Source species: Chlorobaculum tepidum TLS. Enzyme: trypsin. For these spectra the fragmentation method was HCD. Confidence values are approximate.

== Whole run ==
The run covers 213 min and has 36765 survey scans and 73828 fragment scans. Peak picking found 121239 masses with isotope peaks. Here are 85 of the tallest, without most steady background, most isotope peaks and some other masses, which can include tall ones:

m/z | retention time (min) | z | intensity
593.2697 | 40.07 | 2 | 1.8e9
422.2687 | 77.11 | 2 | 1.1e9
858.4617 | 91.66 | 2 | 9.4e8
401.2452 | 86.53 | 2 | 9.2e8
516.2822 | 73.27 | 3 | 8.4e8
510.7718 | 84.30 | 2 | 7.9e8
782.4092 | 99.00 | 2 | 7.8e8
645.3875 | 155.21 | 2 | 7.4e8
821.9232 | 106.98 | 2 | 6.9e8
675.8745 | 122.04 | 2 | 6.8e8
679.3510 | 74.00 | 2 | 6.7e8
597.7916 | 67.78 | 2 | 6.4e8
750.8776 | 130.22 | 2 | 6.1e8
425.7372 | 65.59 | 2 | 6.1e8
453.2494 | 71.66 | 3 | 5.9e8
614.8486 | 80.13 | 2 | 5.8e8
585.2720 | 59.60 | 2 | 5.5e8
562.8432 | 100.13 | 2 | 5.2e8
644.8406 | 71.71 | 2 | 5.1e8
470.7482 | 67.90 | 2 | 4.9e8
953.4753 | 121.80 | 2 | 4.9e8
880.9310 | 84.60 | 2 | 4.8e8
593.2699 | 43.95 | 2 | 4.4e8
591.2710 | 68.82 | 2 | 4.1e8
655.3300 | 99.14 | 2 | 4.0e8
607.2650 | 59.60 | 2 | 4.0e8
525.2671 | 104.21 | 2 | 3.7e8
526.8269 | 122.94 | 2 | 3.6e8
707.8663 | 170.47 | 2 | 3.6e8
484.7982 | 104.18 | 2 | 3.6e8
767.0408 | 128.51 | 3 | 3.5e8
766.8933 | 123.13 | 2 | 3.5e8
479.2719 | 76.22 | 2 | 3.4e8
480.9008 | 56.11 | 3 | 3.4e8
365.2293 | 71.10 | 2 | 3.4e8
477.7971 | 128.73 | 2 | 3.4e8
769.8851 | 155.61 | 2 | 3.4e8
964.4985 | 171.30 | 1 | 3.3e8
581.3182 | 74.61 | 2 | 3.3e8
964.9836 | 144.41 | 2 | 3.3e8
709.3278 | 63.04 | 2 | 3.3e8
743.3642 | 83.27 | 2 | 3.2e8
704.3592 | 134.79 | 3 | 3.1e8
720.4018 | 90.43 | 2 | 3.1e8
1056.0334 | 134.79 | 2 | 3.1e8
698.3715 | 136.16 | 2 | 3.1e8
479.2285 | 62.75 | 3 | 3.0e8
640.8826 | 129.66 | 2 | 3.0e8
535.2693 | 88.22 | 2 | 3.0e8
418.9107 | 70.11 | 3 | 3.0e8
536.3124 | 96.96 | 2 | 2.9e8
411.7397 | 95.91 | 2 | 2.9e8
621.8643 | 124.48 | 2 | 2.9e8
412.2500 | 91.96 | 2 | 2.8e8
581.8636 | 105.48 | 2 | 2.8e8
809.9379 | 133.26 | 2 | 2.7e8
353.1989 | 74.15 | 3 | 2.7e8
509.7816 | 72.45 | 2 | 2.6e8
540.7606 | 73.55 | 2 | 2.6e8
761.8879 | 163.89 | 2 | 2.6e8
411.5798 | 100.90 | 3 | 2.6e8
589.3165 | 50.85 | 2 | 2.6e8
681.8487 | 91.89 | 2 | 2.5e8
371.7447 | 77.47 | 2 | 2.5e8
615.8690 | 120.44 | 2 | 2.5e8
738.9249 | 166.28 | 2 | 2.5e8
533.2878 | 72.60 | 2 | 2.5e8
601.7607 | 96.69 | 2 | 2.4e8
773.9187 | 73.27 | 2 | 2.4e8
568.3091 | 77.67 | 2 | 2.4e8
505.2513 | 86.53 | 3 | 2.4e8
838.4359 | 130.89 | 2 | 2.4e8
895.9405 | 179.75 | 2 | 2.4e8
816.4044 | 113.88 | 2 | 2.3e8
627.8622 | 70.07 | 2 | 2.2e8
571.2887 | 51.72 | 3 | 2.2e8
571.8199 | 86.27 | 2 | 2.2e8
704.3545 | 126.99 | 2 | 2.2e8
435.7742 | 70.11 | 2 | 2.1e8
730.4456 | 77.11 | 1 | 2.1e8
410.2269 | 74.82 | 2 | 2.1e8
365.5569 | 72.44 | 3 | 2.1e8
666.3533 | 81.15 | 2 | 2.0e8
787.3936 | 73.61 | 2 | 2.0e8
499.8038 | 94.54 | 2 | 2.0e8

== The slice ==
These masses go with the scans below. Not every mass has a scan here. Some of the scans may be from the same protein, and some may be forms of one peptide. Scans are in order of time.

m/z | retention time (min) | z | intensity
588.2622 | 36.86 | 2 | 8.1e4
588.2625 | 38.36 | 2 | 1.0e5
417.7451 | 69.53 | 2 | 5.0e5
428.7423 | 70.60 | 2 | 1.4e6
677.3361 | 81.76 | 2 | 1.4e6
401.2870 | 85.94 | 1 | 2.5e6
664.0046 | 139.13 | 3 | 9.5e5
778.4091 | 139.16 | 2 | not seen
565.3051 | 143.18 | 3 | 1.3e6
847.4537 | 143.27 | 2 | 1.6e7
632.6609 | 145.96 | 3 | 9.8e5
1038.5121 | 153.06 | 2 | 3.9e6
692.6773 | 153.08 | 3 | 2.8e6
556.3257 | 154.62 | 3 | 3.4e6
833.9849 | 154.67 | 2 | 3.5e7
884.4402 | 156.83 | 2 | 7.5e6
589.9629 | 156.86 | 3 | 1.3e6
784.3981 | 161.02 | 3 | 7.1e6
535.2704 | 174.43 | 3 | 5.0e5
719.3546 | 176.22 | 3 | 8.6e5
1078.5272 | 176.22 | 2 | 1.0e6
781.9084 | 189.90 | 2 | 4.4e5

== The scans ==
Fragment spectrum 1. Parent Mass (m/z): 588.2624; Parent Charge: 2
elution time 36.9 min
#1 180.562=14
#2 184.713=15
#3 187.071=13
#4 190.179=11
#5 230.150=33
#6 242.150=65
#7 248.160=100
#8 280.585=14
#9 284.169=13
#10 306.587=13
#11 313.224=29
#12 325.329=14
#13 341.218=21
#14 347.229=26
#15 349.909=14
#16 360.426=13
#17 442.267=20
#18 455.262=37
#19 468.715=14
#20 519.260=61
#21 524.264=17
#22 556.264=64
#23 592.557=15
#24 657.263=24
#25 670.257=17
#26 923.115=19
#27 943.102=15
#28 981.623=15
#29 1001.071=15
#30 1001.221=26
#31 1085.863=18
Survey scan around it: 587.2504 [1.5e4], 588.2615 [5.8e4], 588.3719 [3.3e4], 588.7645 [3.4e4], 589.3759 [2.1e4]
What each peak is:
- y5+, 519.260
- b2+, 187.071
- b6+, 657.263
- y2-CH4SO+, 230.150
- y5-CH4SO+, 455.262
- p-CH4SO++, 556.264
Putative peptide: DASM(+15.99)HVPAGM(+15.99)K (prob. 0.60)
From: DNA-directed RNA polymerase subunit beta (rpoB, Q8KG15), if the peptide is right

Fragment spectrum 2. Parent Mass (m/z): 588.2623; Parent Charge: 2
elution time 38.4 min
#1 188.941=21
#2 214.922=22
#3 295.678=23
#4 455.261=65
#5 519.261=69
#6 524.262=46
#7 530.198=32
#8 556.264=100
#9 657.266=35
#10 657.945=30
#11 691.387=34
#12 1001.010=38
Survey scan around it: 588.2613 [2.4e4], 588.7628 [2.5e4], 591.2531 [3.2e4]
What each peak is:
- y5+, 519.261
- b6+, 657.266
- y5-CH4SO+, 455.261
- y7-CH4SO+, 691.387
- p-CH4SO++, 556.264
Putative peptide: DASM(+15.99)HVPAGM(+15.99)K (prob. 0.60)
From: DNA-directed RNA polymerase subunit beta (rpoB, Q8KG15), if the peptide is right

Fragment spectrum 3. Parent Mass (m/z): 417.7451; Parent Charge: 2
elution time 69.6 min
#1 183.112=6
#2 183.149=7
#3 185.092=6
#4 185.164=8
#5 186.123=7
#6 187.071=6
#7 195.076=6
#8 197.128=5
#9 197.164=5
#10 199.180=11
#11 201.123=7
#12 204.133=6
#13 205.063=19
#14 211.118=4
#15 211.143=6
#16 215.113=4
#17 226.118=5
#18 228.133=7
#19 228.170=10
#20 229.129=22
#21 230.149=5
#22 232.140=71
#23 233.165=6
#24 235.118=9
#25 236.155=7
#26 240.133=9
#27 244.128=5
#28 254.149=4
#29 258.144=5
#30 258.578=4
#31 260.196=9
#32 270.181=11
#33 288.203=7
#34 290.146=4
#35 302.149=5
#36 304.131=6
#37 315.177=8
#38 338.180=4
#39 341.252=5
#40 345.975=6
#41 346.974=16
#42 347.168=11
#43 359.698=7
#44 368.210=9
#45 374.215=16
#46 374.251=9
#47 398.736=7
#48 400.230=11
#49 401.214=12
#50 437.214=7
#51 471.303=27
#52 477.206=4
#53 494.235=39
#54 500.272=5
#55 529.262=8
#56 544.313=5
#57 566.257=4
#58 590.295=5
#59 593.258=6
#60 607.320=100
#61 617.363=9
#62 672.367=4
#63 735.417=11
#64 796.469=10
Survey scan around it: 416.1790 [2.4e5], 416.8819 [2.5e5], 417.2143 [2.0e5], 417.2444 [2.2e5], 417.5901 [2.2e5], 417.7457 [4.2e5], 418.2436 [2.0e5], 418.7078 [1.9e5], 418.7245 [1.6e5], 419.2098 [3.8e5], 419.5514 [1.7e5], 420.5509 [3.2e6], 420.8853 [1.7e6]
What each peak is:
- y2+, 232.140
- y3+, 347.168
- y4+, 494.235
- y5+, 607.320
- y6+, 735.417
- y6++, 368.210
- b2+, 228.170
- b3+, 341.252
- y2-NH3+, 215.113
- y4-NH3+, 477.206
- y5-NH3+, 590.295
- y6-NH3++, 359.698
- b2-NH3+, 211.143
- b4-NH3++, 236.155
Putative peptide: VKLFDGR (prob. 0.99)
From: DNA-directed RNA polymerase subunit beta (rpoB, Q8KG15)

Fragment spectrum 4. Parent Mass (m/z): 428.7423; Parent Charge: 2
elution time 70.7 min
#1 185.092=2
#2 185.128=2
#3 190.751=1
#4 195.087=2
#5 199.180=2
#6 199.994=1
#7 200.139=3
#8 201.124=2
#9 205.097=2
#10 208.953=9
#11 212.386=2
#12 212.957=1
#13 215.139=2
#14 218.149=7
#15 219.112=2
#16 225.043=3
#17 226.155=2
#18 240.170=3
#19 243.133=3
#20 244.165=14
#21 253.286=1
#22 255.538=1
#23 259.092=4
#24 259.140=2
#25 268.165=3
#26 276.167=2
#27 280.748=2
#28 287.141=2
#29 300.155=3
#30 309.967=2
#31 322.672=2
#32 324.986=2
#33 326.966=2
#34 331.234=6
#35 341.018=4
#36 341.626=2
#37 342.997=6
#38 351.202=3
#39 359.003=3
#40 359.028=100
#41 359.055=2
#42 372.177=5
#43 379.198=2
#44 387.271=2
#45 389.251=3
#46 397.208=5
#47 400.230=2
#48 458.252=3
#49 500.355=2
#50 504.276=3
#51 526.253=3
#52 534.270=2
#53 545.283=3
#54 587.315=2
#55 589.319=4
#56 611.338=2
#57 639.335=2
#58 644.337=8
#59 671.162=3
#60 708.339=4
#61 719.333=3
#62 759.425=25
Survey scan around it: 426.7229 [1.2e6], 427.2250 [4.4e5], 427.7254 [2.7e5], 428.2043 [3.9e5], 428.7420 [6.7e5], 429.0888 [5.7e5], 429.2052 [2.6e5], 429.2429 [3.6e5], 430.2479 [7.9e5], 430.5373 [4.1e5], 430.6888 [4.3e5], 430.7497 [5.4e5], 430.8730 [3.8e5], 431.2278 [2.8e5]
What each peak is:
- y2+, 218.149
- y3+, 331.234
- y5+, 589.319
- y7+, 759.425
- b3+, 268.165
- b4+, 397.208
- b5+, 526.253
- b6+, 639.335
- y2-H2O+, 200.139
- y2-NH3+, 201.124
- b4-H2O+, 379.198
- a3+, 240.170
- a6+, 611.338
- int GIE, 300.155
- int IEE, 372.177
Putative peptide: PGIEELAK (prob. 0.95)
From: DNA-directed RNA polymerase subunit beta (rpoB, Q8KG15)

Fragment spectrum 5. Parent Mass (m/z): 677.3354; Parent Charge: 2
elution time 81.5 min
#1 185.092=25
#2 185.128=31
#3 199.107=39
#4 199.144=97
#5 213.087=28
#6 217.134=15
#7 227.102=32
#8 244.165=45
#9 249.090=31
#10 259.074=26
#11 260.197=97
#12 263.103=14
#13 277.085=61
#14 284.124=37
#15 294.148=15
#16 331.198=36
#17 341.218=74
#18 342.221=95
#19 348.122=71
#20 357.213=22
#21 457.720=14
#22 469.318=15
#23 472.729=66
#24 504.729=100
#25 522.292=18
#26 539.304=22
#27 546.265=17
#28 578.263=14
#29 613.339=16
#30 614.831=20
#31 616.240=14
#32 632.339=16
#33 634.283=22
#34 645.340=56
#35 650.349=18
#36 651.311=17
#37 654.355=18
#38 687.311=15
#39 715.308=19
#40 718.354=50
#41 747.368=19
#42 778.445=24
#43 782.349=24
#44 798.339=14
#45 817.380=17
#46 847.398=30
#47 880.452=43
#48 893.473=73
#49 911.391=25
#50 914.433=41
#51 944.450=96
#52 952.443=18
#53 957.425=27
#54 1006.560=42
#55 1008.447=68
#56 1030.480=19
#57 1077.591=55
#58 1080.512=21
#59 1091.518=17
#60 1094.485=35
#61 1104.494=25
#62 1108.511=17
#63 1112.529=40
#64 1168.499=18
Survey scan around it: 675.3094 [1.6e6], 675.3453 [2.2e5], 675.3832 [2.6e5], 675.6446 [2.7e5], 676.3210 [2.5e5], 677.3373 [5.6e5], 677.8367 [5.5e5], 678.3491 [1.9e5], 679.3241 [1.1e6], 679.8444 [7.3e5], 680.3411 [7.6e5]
What each peak is:
- y2+, 260.197
- y4+, 522.292
- y5+, 650.349
- y6+, 778.445
- y7+, 893.473
- y8+, 1006.560
- y9+, 1077.591
- y9++, 539.304
- b2+, 277.085
- b3+, 348.122
- b9+, 1094.485
- y3-H2O+, 357.213
- y5-H2O+, 632.339
- b2-CH4SO+, 213.087
- b2-H2O+, 259.074
- b3-CH4SO+, 284.124
- b9-CH4SO+, 1030.480
- a2+, 249.090
- p-CH4SO++, 645.340
Putative peptide: M(+15.99)EAIDKQFDLK (prob. 0.90)
From: DNA-directed RNA polymerase subunit beta (rpoB, Q8KG15)

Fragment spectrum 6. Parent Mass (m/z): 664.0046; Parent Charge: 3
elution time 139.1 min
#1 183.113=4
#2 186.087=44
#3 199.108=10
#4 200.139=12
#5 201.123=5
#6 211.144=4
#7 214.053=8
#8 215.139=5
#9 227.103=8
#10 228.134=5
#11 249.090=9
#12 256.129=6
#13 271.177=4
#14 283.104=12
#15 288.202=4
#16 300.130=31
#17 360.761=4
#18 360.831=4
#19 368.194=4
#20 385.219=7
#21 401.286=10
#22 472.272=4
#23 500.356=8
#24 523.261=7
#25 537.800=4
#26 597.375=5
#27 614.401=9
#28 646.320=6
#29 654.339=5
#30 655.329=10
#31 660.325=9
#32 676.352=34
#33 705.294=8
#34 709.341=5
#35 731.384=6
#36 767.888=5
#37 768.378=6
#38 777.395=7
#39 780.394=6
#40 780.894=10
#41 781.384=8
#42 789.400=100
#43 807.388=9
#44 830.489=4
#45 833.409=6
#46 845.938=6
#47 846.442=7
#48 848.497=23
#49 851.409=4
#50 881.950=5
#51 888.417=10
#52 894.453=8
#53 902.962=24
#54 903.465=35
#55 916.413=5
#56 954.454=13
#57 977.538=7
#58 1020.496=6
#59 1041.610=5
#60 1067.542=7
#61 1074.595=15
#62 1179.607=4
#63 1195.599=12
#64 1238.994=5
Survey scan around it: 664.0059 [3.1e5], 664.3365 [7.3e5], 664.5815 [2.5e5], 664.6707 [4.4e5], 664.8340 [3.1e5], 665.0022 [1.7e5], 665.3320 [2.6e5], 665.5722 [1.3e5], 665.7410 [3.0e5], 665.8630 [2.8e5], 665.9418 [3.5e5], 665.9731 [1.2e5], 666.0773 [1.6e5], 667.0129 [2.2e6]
What each peak is:
- y2+, 288.202
- y3+, 401.286
- y4+, 500.356
- y5+, 614.401
- y7+, 848.497
- y8+, 977.538
- y9+, 1074.595
- y9++, 537.800
- y14++, 789.400
- y15++, 845.938
- y16++, 902.962
- b2+, 186.087
- b3+, 300.130
- b9+, 916.413
- y2-NH3+, 271.177
- y5-NH3+, 597.375
- y7-H2O+, 830.489
- y14-H2O++, 780.394
- y14-NH3++, 780.894
- y16-NH3++, 894.453
- b3-NH3+, 283.104
- a9+, 888.417
- int TP, 199.108
- int NL-CO, 200.139
- int LP, 211.144
- int PE, 227.103
- int NL, 228.134
- int PGT, 256.129
- y15++ 13C, 846.442
- y16++ 13C, 903.465
Putative peptide: GQNLPEPGTPESFNVLIR and a sodium ion in place of a proton (+21.982 Da), position not fixed by the fragments (prob. 0.90)
From: DNA-directed RNA polymerase subunit beta (rpoB, Q8KG15)

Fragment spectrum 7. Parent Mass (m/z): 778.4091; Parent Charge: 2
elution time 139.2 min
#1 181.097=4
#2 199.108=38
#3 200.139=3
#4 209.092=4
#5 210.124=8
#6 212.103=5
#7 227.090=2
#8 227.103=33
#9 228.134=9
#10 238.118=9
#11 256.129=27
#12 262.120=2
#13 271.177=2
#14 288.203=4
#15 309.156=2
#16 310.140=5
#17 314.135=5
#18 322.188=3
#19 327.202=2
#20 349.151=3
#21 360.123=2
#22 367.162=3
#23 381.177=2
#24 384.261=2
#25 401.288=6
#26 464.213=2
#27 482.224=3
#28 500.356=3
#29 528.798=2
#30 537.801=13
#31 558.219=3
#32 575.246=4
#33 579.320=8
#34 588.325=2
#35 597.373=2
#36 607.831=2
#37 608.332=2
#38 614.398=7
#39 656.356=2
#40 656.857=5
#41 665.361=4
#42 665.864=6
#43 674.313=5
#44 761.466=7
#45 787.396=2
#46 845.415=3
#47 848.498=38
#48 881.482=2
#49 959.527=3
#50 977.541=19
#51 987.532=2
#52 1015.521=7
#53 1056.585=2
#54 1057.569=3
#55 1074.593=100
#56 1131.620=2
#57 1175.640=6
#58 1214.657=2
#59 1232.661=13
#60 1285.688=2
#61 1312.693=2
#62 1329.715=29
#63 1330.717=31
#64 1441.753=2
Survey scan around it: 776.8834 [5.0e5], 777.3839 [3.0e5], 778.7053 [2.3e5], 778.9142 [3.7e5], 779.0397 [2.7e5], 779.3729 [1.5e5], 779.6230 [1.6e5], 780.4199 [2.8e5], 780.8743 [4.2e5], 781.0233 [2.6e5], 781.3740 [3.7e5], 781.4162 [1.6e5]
Against scan 6, this peptide measures about 434.19 Da lighter. The peaks in common include scan 6's y2+, y3+, y4+, y5+, y7+, y8+, y9+ and y9++. Shifted by that mass: that scan's b9+ to 482.224 (b5+ here).
What each peak is:
- y2+, 288.203
- y3+, 401.288
- y4+, 500.356
- y5+, 614.398
- y6+, 761.466
- y7+, 848.498
- y8+, 977.541
- y9+, 1074.593
- y9++, 537.801
- y10+, 1175.640
- y10++, 588.325
- y11+, 1232.661
- y12+, 1329.715
- y12++, 665.361
- b2+, 227.103
- b4+, 381.177
- b5+, 482.224
- y2-NH3+, 271.177
- y3-NH3+, 384.261
- y5-NH3+, 597.373
- y8-H2O+, 959.527
- y9-H2O+, 1056.585
- y9-NH3+, 1057.569
- y9-H2O++, 528.798
- y10-H2O++, 579.320
- y11-H2O+, 1214.657
- y11-H2O++, 607.831
- y12-NH3+, 1312.693
- y12-H2O++, 656.356
- b2-H2O+, 209.092
- b5-H2O+, 464.213
- a2+, 199.108
- int PGT-H2O, 238.118
- int PGT, 256.129
- int FN, 262.120
- int PES, 314.135
- int NVL, 327.202
- int SFN, 349.151
- int PESFN, 575.246
- int PESFNV, 674.313
- y11-H2O++ 13C, 608.332
- y12+ 13C, 1330.717
Putative peptide: PEPGTPESFNVLIR (prob. 0.99)
From: DNA-directed RNA polymerase subunit beta (rpoB, Q8KG15)

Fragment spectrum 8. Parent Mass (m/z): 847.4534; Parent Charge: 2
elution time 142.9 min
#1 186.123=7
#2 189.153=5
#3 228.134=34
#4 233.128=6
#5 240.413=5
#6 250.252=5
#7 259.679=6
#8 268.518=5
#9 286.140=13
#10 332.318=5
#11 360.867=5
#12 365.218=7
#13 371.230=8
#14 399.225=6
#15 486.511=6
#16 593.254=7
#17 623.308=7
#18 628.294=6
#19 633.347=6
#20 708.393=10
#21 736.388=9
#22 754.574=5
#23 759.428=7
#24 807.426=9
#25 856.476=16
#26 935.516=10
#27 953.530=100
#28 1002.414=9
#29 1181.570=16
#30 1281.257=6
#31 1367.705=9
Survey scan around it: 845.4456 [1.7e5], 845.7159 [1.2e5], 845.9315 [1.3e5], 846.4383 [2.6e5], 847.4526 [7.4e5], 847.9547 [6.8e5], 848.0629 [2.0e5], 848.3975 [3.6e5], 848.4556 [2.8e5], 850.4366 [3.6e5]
What each peak is:
- y7+, 759.428
- y8+, 856.476
- y9+, 953.530
- y13+, 1367.705
- b2+, 228.134
- b6+, 628.294
- y9-H2O+, 935.516
- int LPPG, 365.218
- int PPGIEE, 623.308
Putative peptide: INVGDELPPGIEELAK (prob. 0.90)
From: DNA-directed RNA polymerase subunit beta (rpoB, Q8KG15)

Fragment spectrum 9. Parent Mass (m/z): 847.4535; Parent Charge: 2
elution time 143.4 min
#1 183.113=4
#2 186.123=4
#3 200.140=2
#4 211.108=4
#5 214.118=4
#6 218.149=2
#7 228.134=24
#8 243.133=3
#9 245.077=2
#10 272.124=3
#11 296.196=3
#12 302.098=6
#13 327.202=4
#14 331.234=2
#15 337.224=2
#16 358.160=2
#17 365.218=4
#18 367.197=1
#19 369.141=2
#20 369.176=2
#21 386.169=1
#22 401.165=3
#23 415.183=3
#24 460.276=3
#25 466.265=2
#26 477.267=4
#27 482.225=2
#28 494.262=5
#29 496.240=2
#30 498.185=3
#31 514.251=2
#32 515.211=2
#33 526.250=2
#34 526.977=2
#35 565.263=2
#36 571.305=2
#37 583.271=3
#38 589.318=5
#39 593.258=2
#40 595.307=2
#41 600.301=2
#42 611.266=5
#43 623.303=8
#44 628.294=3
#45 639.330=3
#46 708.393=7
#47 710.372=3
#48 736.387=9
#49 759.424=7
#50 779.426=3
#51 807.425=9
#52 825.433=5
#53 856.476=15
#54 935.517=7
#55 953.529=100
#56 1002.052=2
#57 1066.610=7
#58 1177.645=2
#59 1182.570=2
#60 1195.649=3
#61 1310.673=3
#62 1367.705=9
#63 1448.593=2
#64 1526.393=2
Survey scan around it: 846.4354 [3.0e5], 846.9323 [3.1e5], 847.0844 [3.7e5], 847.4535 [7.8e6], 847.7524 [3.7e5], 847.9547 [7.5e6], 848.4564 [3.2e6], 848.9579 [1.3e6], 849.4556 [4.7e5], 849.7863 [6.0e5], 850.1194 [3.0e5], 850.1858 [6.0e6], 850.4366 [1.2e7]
The same precursor as scan 8. Shared peaks include scan 8's b2+, b6+, y7+, y8+, y9+ and y13+.
What each peak is:
- y2+, 218.149
- y3+, 331.234
- y4+, 460.276
- y5+, 589.318
- y7+, 759.424
- y8+, 856.476
- y9+, 953.529
- y9++, 477.267
- y10+, 1066.610
- y11+, 1195.649
- y12+, 1310.673
- y13+, 1367.705
- b2+, 228.134
- b3+, 327.202
- b6+, 628.294
- y5-H2O+, 571.305
- y9-H2O+, 935.517
- y11-H2O+, 1177.645
- b2-NH3+, 211.108
- b4-NH3+, 367.197
- b5-NH3+, 482.225
- b6-NH3+, 611.266
- a2+, 200.140
- a6+, 600.301
- int NV-CO, 186.123
- int NV, 214.118
- int EL, 243.133
- int DE, 245.077
- int VGD, 272.124
- int GDE, 302.098
- int DEL, 358.160
- int LPPG, 365.218
- int NVGD, 386.169
- int VGDE, 401.165
- int GDEL, 415.183
- int PPGIE, 494.262
- int PGIEE, 526.250
- int PPGIEE, 623.303
- int PGIEEL, 639.330
Putative peptide: INVGDELPPGIEELAK (prob. 0.99)
From: DNA-directed RNA polymerase subunit beta (rpoB, Q8KG15)

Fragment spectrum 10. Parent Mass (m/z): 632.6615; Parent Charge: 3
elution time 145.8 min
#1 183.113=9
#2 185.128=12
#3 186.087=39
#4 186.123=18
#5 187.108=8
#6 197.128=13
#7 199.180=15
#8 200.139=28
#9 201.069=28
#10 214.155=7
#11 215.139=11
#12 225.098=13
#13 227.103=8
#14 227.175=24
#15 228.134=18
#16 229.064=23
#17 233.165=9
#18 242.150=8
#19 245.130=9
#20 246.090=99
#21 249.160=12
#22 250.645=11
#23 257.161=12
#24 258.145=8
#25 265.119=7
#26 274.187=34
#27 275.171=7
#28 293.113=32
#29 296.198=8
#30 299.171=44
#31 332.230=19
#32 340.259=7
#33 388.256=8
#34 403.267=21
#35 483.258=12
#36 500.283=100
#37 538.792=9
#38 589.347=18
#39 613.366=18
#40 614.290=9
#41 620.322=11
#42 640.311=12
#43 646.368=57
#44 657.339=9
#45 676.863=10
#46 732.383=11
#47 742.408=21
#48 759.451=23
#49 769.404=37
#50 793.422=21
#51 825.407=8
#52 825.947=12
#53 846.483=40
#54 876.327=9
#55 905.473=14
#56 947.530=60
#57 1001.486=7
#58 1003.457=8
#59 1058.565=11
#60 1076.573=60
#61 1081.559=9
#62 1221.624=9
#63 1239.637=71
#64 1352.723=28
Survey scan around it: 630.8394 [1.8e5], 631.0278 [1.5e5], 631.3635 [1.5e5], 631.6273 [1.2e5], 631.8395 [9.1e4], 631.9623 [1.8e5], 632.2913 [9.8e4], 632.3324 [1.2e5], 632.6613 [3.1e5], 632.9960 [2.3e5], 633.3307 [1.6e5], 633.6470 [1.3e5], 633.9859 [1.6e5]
What each peak is:
- y3+, 332.230
- y4+, 403.267
- y5+, 589.347
- y6+, 646.368
- y7+, 759.451
- y8+, 846.483
- y9+, 947.530
- y10+, 1076.573
- y10++, 538.792
- y11+, 1239.637
- y11++, 620.322
- y12+, 1352.723
- y12++, 676.863
- y14++, 769.404
- y15++, 825.947
- b2+, 246.090
- b6+, 657.339
- y10-H2O+, 1058.565
- y11-H2O+, 1221.624
- y13-NH3++, 732.383
- b2-NH3+, 229.064
- b6-NH3+, 640.311
- int GQ, 186.087
- int GK, 186.123
- int NI-CO, 200.139
- int QL-CO, 214.155
- int NI, 228.134
- int QL, 242.150
- int AGK, 257.161
- int SLG, 258.145
- int YE-CO, 265.119
- int YE, 293.113
- int IGQ, 299.171
Putative peptide: MNIGQLYETSLGWAGKK (prob. 0.99)
From: DNA-directed RNA polymerase subunit beta (rpoB, Q8KG15)

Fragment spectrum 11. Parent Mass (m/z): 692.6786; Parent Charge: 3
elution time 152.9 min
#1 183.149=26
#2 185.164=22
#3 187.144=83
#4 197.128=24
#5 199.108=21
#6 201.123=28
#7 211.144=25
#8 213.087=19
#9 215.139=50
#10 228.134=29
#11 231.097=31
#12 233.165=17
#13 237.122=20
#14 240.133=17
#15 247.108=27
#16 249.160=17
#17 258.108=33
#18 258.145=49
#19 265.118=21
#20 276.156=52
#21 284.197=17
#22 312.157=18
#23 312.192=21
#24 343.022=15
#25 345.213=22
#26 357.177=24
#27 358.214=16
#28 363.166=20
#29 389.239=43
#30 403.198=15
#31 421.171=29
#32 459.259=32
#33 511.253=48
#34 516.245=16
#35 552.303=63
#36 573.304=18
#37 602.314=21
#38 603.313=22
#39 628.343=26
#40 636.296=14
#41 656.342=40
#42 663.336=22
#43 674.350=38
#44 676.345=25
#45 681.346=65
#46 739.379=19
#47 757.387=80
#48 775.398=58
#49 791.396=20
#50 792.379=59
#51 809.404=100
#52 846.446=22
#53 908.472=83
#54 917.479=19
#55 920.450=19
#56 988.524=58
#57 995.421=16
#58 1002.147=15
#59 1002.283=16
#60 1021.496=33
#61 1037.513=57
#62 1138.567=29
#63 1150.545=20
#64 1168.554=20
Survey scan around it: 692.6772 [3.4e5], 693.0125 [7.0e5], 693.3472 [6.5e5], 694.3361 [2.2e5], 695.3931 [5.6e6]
What each peak is:
- y2+, 276.156
- y3+, 389.239
- y4+, 552.303
- y5+, 681.346
- y6+, 809.404
- y7+, 908.472
- y8+, 1037.513
- y9+, 1138.567
- b2+, 199.108
- b3+, 312.192
- b4+, 459.259
- b6+, 603.313
- b7+, 674.350
- b8+, 775.398
- b11+, 1168.554
- y2-H2O+, 258.145
- y5-H2O+, 663.336
- y6-H2O+, 791.396
- y6-NH3+, 792.379
- b7-H2O+, 656.342
- b8-H2O+, 757.387
- b9-H2O+, 920.450
- b10-H2O+, 1021.496
- b11-H2O+, 1150.545
- a3+, 284.197
- int PI-CO, 183.149
- int PI, 211.144
- int TE-H2O, 213.087
- int VQ, 228.134
- int TE, 231.097
- int TY-CO, 237.122
- int TY-H2O, 247.108
- int QE, 258.108
- int TY, 265.118
- int EVQ, 357.177
- int PIF, 358.214
- int FSGA, 363.166
- int QEY, 421.171
- int PIFSGA, 573.304
Putative peptide: TPIFSGATYTEVQEYLEK (prob. 0.95)
From: DNA-directed RNA polymerase subunit beta (rpoB, Q8KG15)
Further peaks fit a co-eluting peptide: AVLIAAGLGAFEPR/2 at m/z 692.90, with y6+ 676.345, y8+ 846.446, y9+ 917.479, y10+ 988.524

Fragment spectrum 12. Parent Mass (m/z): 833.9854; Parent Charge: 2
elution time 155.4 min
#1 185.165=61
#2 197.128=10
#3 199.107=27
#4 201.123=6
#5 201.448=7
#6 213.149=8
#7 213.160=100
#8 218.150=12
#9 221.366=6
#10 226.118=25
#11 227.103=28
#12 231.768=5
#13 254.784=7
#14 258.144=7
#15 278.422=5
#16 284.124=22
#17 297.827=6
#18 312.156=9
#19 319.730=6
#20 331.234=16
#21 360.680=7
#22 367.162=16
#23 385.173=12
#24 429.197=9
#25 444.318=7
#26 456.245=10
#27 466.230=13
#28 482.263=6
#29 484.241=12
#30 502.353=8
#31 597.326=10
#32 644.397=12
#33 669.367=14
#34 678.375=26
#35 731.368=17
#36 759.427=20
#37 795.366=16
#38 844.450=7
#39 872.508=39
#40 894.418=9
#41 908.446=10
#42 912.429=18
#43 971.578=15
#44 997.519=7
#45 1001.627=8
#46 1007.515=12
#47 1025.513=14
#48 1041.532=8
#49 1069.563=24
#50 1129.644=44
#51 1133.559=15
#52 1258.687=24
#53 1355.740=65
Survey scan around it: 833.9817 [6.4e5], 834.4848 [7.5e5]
What each peak is:
- y2+, 218.150
- y3+, 331.234
- y4+, 444.318
- y6+, 644.397
- y7+, 759.427
- y8+, 872.508
- y9+, 971.578
- y11+, 1129.644
- y12+, 1258.687
- y13+, 1355.740
- y13++, 678.375
- b2+, 213.160
- y2-NH3+, 201.123
- y13-H2O++, 669.367
- a2+, 185.165
- int VP, 197.128
- int PE-CO, 199.107
- int PE, 227.103
- int GTV, 258.144
- int PEG, 284.124
- int PEGT, 385.173
- int IDEA, 429.197
- int PEGTV, 484.241
- int PEGTVI, 597.326
Putative peptide: VLVPEGTVIDEALLAK (prob. 0.99)
From: DNA-directed RNA polymerase subunit beta (rpoB, Q8KG15)

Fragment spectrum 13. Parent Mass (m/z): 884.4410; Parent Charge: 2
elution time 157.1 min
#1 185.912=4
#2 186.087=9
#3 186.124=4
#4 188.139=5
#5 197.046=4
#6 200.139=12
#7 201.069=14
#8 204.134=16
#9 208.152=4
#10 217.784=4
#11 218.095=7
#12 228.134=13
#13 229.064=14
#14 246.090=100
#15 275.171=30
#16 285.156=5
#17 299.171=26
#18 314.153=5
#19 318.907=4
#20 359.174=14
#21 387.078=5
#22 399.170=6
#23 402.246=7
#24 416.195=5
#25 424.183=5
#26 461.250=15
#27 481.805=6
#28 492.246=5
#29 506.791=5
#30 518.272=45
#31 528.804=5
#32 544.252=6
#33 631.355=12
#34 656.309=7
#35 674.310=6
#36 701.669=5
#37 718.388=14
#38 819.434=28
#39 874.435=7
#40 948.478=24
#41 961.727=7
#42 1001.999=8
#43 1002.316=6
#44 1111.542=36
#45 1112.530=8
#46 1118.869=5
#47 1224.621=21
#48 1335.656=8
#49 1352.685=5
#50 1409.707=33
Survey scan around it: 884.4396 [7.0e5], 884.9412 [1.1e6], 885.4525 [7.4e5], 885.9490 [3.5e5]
Compared with scan 10, the neutral mass is about 128.10 Da lighter. Shared peaks include scan 10's b2+. Moved by the same mass: that scan's y3+ to 204.134 (y2+ here), y4+ to 275.171 (y3+ here), y5+ to 461.250 (y4+ here), y6+ to 518.272 (y5+ here), y7+ to 631.355 (y6+ here).
What each peak is:
- y2+, 204.134
- y3+, 275.171
- y4+, 461.250
- y5+, 518.272
- y6+, 631.355
- y7+, 718.388
- y8+, 819.434
- y9+, 948.478
- y10+, 1111.542
- y11+, 1224.621
- y12+, 1352.685
- y13+, 1409.707
- b2+, 246.090
- b3+, 359.174
- b4+, 416.195
- b5+, 544.252
- y2-H2O+, 186.124
- y12-NH3+, 1335.656
- b2-NH3+, 229.064
- b4-NH3+, 399.170
- a2+, 218.095
- int GQ, 186.087
- int NI-CO, 200.139
- int NI, 228.134
- int NIG, 285.156
- int IGQ, 299.171
Putative peptide: MNIGQLYETSLGWAGK (prob. 0.99)
From: DNA-directed RNA polymerase subunit beta (rpoB, Q8KG15)

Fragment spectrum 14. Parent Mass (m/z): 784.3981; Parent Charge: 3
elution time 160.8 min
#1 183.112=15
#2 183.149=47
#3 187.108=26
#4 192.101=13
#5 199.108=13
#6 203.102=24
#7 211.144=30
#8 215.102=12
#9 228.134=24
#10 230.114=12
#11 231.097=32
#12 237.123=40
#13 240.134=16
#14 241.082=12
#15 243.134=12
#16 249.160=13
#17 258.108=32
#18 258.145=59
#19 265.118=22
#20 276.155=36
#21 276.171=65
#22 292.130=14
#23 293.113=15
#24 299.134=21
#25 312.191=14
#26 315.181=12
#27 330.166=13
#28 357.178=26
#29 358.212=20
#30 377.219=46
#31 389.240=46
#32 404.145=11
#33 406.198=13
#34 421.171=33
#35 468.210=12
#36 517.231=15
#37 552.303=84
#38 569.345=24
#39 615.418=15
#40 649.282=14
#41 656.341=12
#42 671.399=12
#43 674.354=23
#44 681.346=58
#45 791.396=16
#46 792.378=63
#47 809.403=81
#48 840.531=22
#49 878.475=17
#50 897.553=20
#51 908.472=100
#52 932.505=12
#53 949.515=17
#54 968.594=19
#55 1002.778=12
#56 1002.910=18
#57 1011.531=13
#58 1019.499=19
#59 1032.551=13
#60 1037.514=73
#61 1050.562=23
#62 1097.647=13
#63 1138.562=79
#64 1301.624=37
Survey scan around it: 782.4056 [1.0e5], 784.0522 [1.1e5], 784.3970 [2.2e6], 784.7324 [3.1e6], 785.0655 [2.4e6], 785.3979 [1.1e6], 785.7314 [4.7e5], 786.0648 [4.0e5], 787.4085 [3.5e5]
Against scan 11, this peptide measures about 275.16 Da heavier. Shared peaks include scan 11's y2+, y3+, y4+, y5+, y6+, y7+, y8+ and y9+. Moved by the same mass: scan 11's b6+ to 878.475 (b8+ here), b7+ to 949.515 (b9+ here), b8+ to 1050.562 (b10+ here).
What each peak is:
- y2+, 276.155
- y3+, 389.240
- y4+, 552.303
- y5+, 681.346
- y6+, 809.403
- y7+, 908.472
- y8+, 1037.514
- y9+, 1138.562
- y10+, 1301.624
- b2+, 276.171
- b3+, 377.219
- b8+, 878.475
- b9+, 949.515
- b10+, 1050.562
- y2-H2O+, 258.145
- y6-H2O+, 791.396
- y6-NH3+, 792.378
- y8-H2O+, 1019.499
- b5-H2O+, 569.345
- b10-H2O+, 1032.551
- int PI-CO, 183.149
- int TP, 199.108
- int TE-CO, 203.102
- int PI, 211.144
- int VQ, 228.134
- int GAT, 230.114
- int TE, 231.097
- int TY-CO, 237.123
- int LE, 243.134
- int QE, 258.108
- int TY, 265.118
- int FSG, 292.130
- int EY, 293.113
- int TPI, 312.191
- int TEV, 330.166
- int EVQ, 357.178
- int PIF, 358.212
- int EYL, 406.198
- int QEY, 421.171
Putative peptide: FKTPIFSGATYTEVQEYLEK (prob. 0.99)
From: DNA-directed RNA polymerase subunit beta (rpoB, Q8KG15)

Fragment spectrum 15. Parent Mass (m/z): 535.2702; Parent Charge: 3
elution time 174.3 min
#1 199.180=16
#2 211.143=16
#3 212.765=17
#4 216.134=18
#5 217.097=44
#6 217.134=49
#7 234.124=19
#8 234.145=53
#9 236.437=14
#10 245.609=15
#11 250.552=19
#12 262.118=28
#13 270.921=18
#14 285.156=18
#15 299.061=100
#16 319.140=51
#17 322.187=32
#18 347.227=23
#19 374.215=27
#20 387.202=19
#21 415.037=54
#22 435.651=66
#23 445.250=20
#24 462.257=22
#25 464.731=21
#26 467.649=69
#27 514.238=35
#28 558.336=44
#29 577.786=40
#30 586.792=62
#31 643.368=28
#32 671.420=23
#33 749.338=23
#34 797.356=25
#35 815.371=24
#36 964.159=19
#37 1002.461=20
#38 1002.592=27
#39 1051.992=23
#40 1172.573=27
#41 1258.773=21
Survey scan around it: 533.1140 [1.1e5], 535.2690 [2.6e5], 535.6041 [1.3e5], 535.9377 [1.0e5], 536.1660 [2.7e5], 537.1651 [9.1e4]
What each peak is:
- y2+, 234.145
- y3+, 347.227
- y4+, 462.257
- y7+, 815.371
- y8++, 464.731
- y10+, 1172.573
- y10++, 586.792
- b2+, 262.118
- b3+, 319.140
- y2-H2O+, 216.134
- y7-H2O+, 797.356
- y10-H2O++, 577.786
- a2+, 234.124
- int NGL, 285.156
Putative peptide: FNGLPFLESIDLSK and an aluminium ion in place of three protons (+23.958 Da), position not fixed by the fragments (prob. 0.90)
From: DNA-directed RNA polymerase subunit beta (rpoB, Q8KG15)

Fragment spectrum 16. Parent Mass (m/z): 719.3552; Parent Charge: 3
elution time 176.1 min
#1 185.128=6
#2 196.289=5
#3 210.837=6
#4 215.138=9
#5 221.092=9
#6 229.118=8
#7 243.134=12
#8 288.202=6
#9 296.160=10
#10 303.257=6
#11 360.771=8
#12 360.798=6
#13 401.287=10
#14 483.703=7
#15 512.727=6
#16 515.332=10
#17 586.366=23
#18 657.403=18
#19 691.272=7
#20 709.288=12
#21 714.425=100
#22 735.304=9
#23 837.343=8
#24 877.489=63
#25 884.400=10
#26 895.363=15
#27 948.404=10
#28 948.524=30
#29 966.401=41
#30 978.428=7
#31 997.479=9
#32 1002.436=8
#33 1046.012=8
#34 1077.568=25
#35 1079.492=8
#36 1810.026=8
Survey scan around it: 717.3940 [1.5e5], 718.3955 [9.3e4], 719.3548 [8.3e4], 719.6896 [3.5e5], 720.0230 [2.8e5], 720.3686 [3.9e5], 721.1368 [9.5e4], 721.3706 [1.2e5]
What each peak is:
- y2+, 288.202
- y3+, 401.287
- y4+, 515.332
- y5+, 586.366
- y6+, 657.403
- y7+, 714.425
- y8+, 877.489
- y9+, 948.524
- y10+, 1077.568
- b6+, 709.288
- b7+, 895.363
- b8+, 966.401
- b9+, 1079.492
- b6-H2O+, 691.272
- int AL, 185.128
- int LE-CO, 215.138
- int YG, 221.092
- int EV, 229.118
- int LE, 243.134
Putative peptide: FGEM(+15.99)EVWALEAYGAANILR (prob. 0.99)
From: DNA-directed RNA polymerase subunit beta (rpoB, Q8KG15)

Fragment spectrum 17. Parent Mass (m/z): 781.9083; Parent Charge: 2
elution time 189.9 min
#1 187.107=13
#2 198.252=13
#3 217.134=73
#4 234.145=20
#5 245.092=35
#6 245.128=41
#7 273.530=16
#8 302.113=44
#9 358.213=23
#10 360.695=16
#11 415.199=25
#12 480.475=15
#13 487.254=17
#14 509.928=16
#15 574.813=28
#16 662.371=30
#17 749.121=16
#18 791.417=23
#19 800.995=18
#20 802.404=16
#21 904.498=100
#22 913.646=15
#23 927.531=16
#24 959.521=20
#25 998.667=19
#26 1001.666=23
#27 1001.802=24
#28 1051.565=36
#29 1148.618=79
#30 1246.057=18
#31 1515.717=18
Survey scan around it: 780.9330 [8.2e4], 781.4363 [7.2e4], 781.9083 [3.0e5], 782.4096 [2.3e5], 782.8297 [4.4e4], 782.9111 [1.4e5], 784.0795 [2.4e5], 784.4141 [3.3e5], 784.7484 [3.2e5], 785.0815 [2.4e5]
What each peak is:
- y2+, 234.145
- y6+, 662.371
- y7+, 791.417
- y8+, 904.498
- y9+, 1051.565
- y10+, 1148.618
- y10++, 574.813
- b2+, 245.092
- b3+, 302.113
- b4+, 415.199
- int PF-CO, 217.134
- int PF, 245.128
- int LPF, 358.213
- int PFLE, 487.254
Putative peptide: FN(-17.03)GLPFLESIDLSK (prob. 0.75)
From: DNA-directed RNA polymerase subunit beta (rpoB, Q8KG15), if the peptide is right

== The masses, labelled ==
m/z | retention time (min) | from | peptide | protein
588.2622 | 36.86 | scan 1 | DASM(+15.99)HVPAGM(+15.99)K (uncertain) | rpoB, if the peptide is right
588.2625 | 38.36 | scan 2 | DASM(+15.99)HVPAGM(+15.99)K (uncertain) | rpoB, if the peptide is right
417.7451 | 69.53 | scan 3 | VKLFDGR | rpoB
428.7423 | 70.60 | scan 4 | PGIEELAK | rpoB
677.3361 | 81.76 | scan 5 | M(+15.99)EAIDKQFDLK | rpoB
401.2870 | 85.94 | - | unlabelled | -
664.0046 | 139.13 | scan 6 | GQNLPEPGTPESFNVLIR, carrying a sodium ion in place of a proton (+21.982 Da) at an undetermined site | rpoB
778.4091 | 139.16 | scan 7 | PEPGTPESFNVLIR | rpoB
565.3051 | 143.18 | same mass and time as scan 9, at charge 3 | INVGDELPPGIEELAK | rpoB
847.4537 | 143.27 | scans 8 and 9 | INVGDELPPGIEELAK | rpoB
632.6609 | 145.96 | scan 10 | MNIGQLYETSLGWAGKK | rpoB
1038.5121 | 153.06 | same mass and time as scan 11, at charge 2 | TPIFSGATYTEVQEYLEK | rpoB
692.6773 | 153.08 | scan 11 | TPIFSGATYTEVQEYLEK | rpoB
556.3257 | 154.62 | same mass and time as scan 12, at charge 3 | VLVPEGTVIDEALLAK | rpoB
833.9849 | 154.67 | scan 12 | VLVPEGTVIDEALLAK | rpoB
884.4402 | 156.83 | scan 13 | MNIGQLYETSLGWAGK | rpoB
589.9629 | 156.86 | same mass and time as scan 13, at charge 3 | MNIGQLYETSLGWAGK | rpoB
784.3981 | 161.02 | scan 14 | FKTPIFSGATYTEVQEYLEK | rpoB
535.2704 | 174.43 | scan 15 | FNGLPFLESIDLSK with an aluminium ion in place of three protons (+23.958 Da); the site is not settled | rpoB
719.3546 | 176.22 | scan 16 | FGEM(+15.99)EVWALEAYGAANILR | rpoB
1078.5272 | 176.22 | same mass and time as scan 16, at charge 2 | FGEM(+15.99)EVWALEAYGAANILR | rpoB
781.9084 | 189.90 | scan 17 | FN(-17.03)GLPFLESIDLSK (uncertain) | rpoB, if the peptide is right

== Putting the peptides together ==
- Scans 3, 4, 5, 6, 7, 8, 9, 10, 11, 12, 13, 14, 15 and 16: 13 peptides of DNA-directed RNA polymerase subunit beta (rpoB, Q8KG15). These scans cover residues 942-952, 983-1012, 1049-1064, 1120-1136, 1141-1160, 1169-1175, 1229-1247 and 1270-1287 of its 1303 residues. Scans 1, 2 and 17 may belong here too.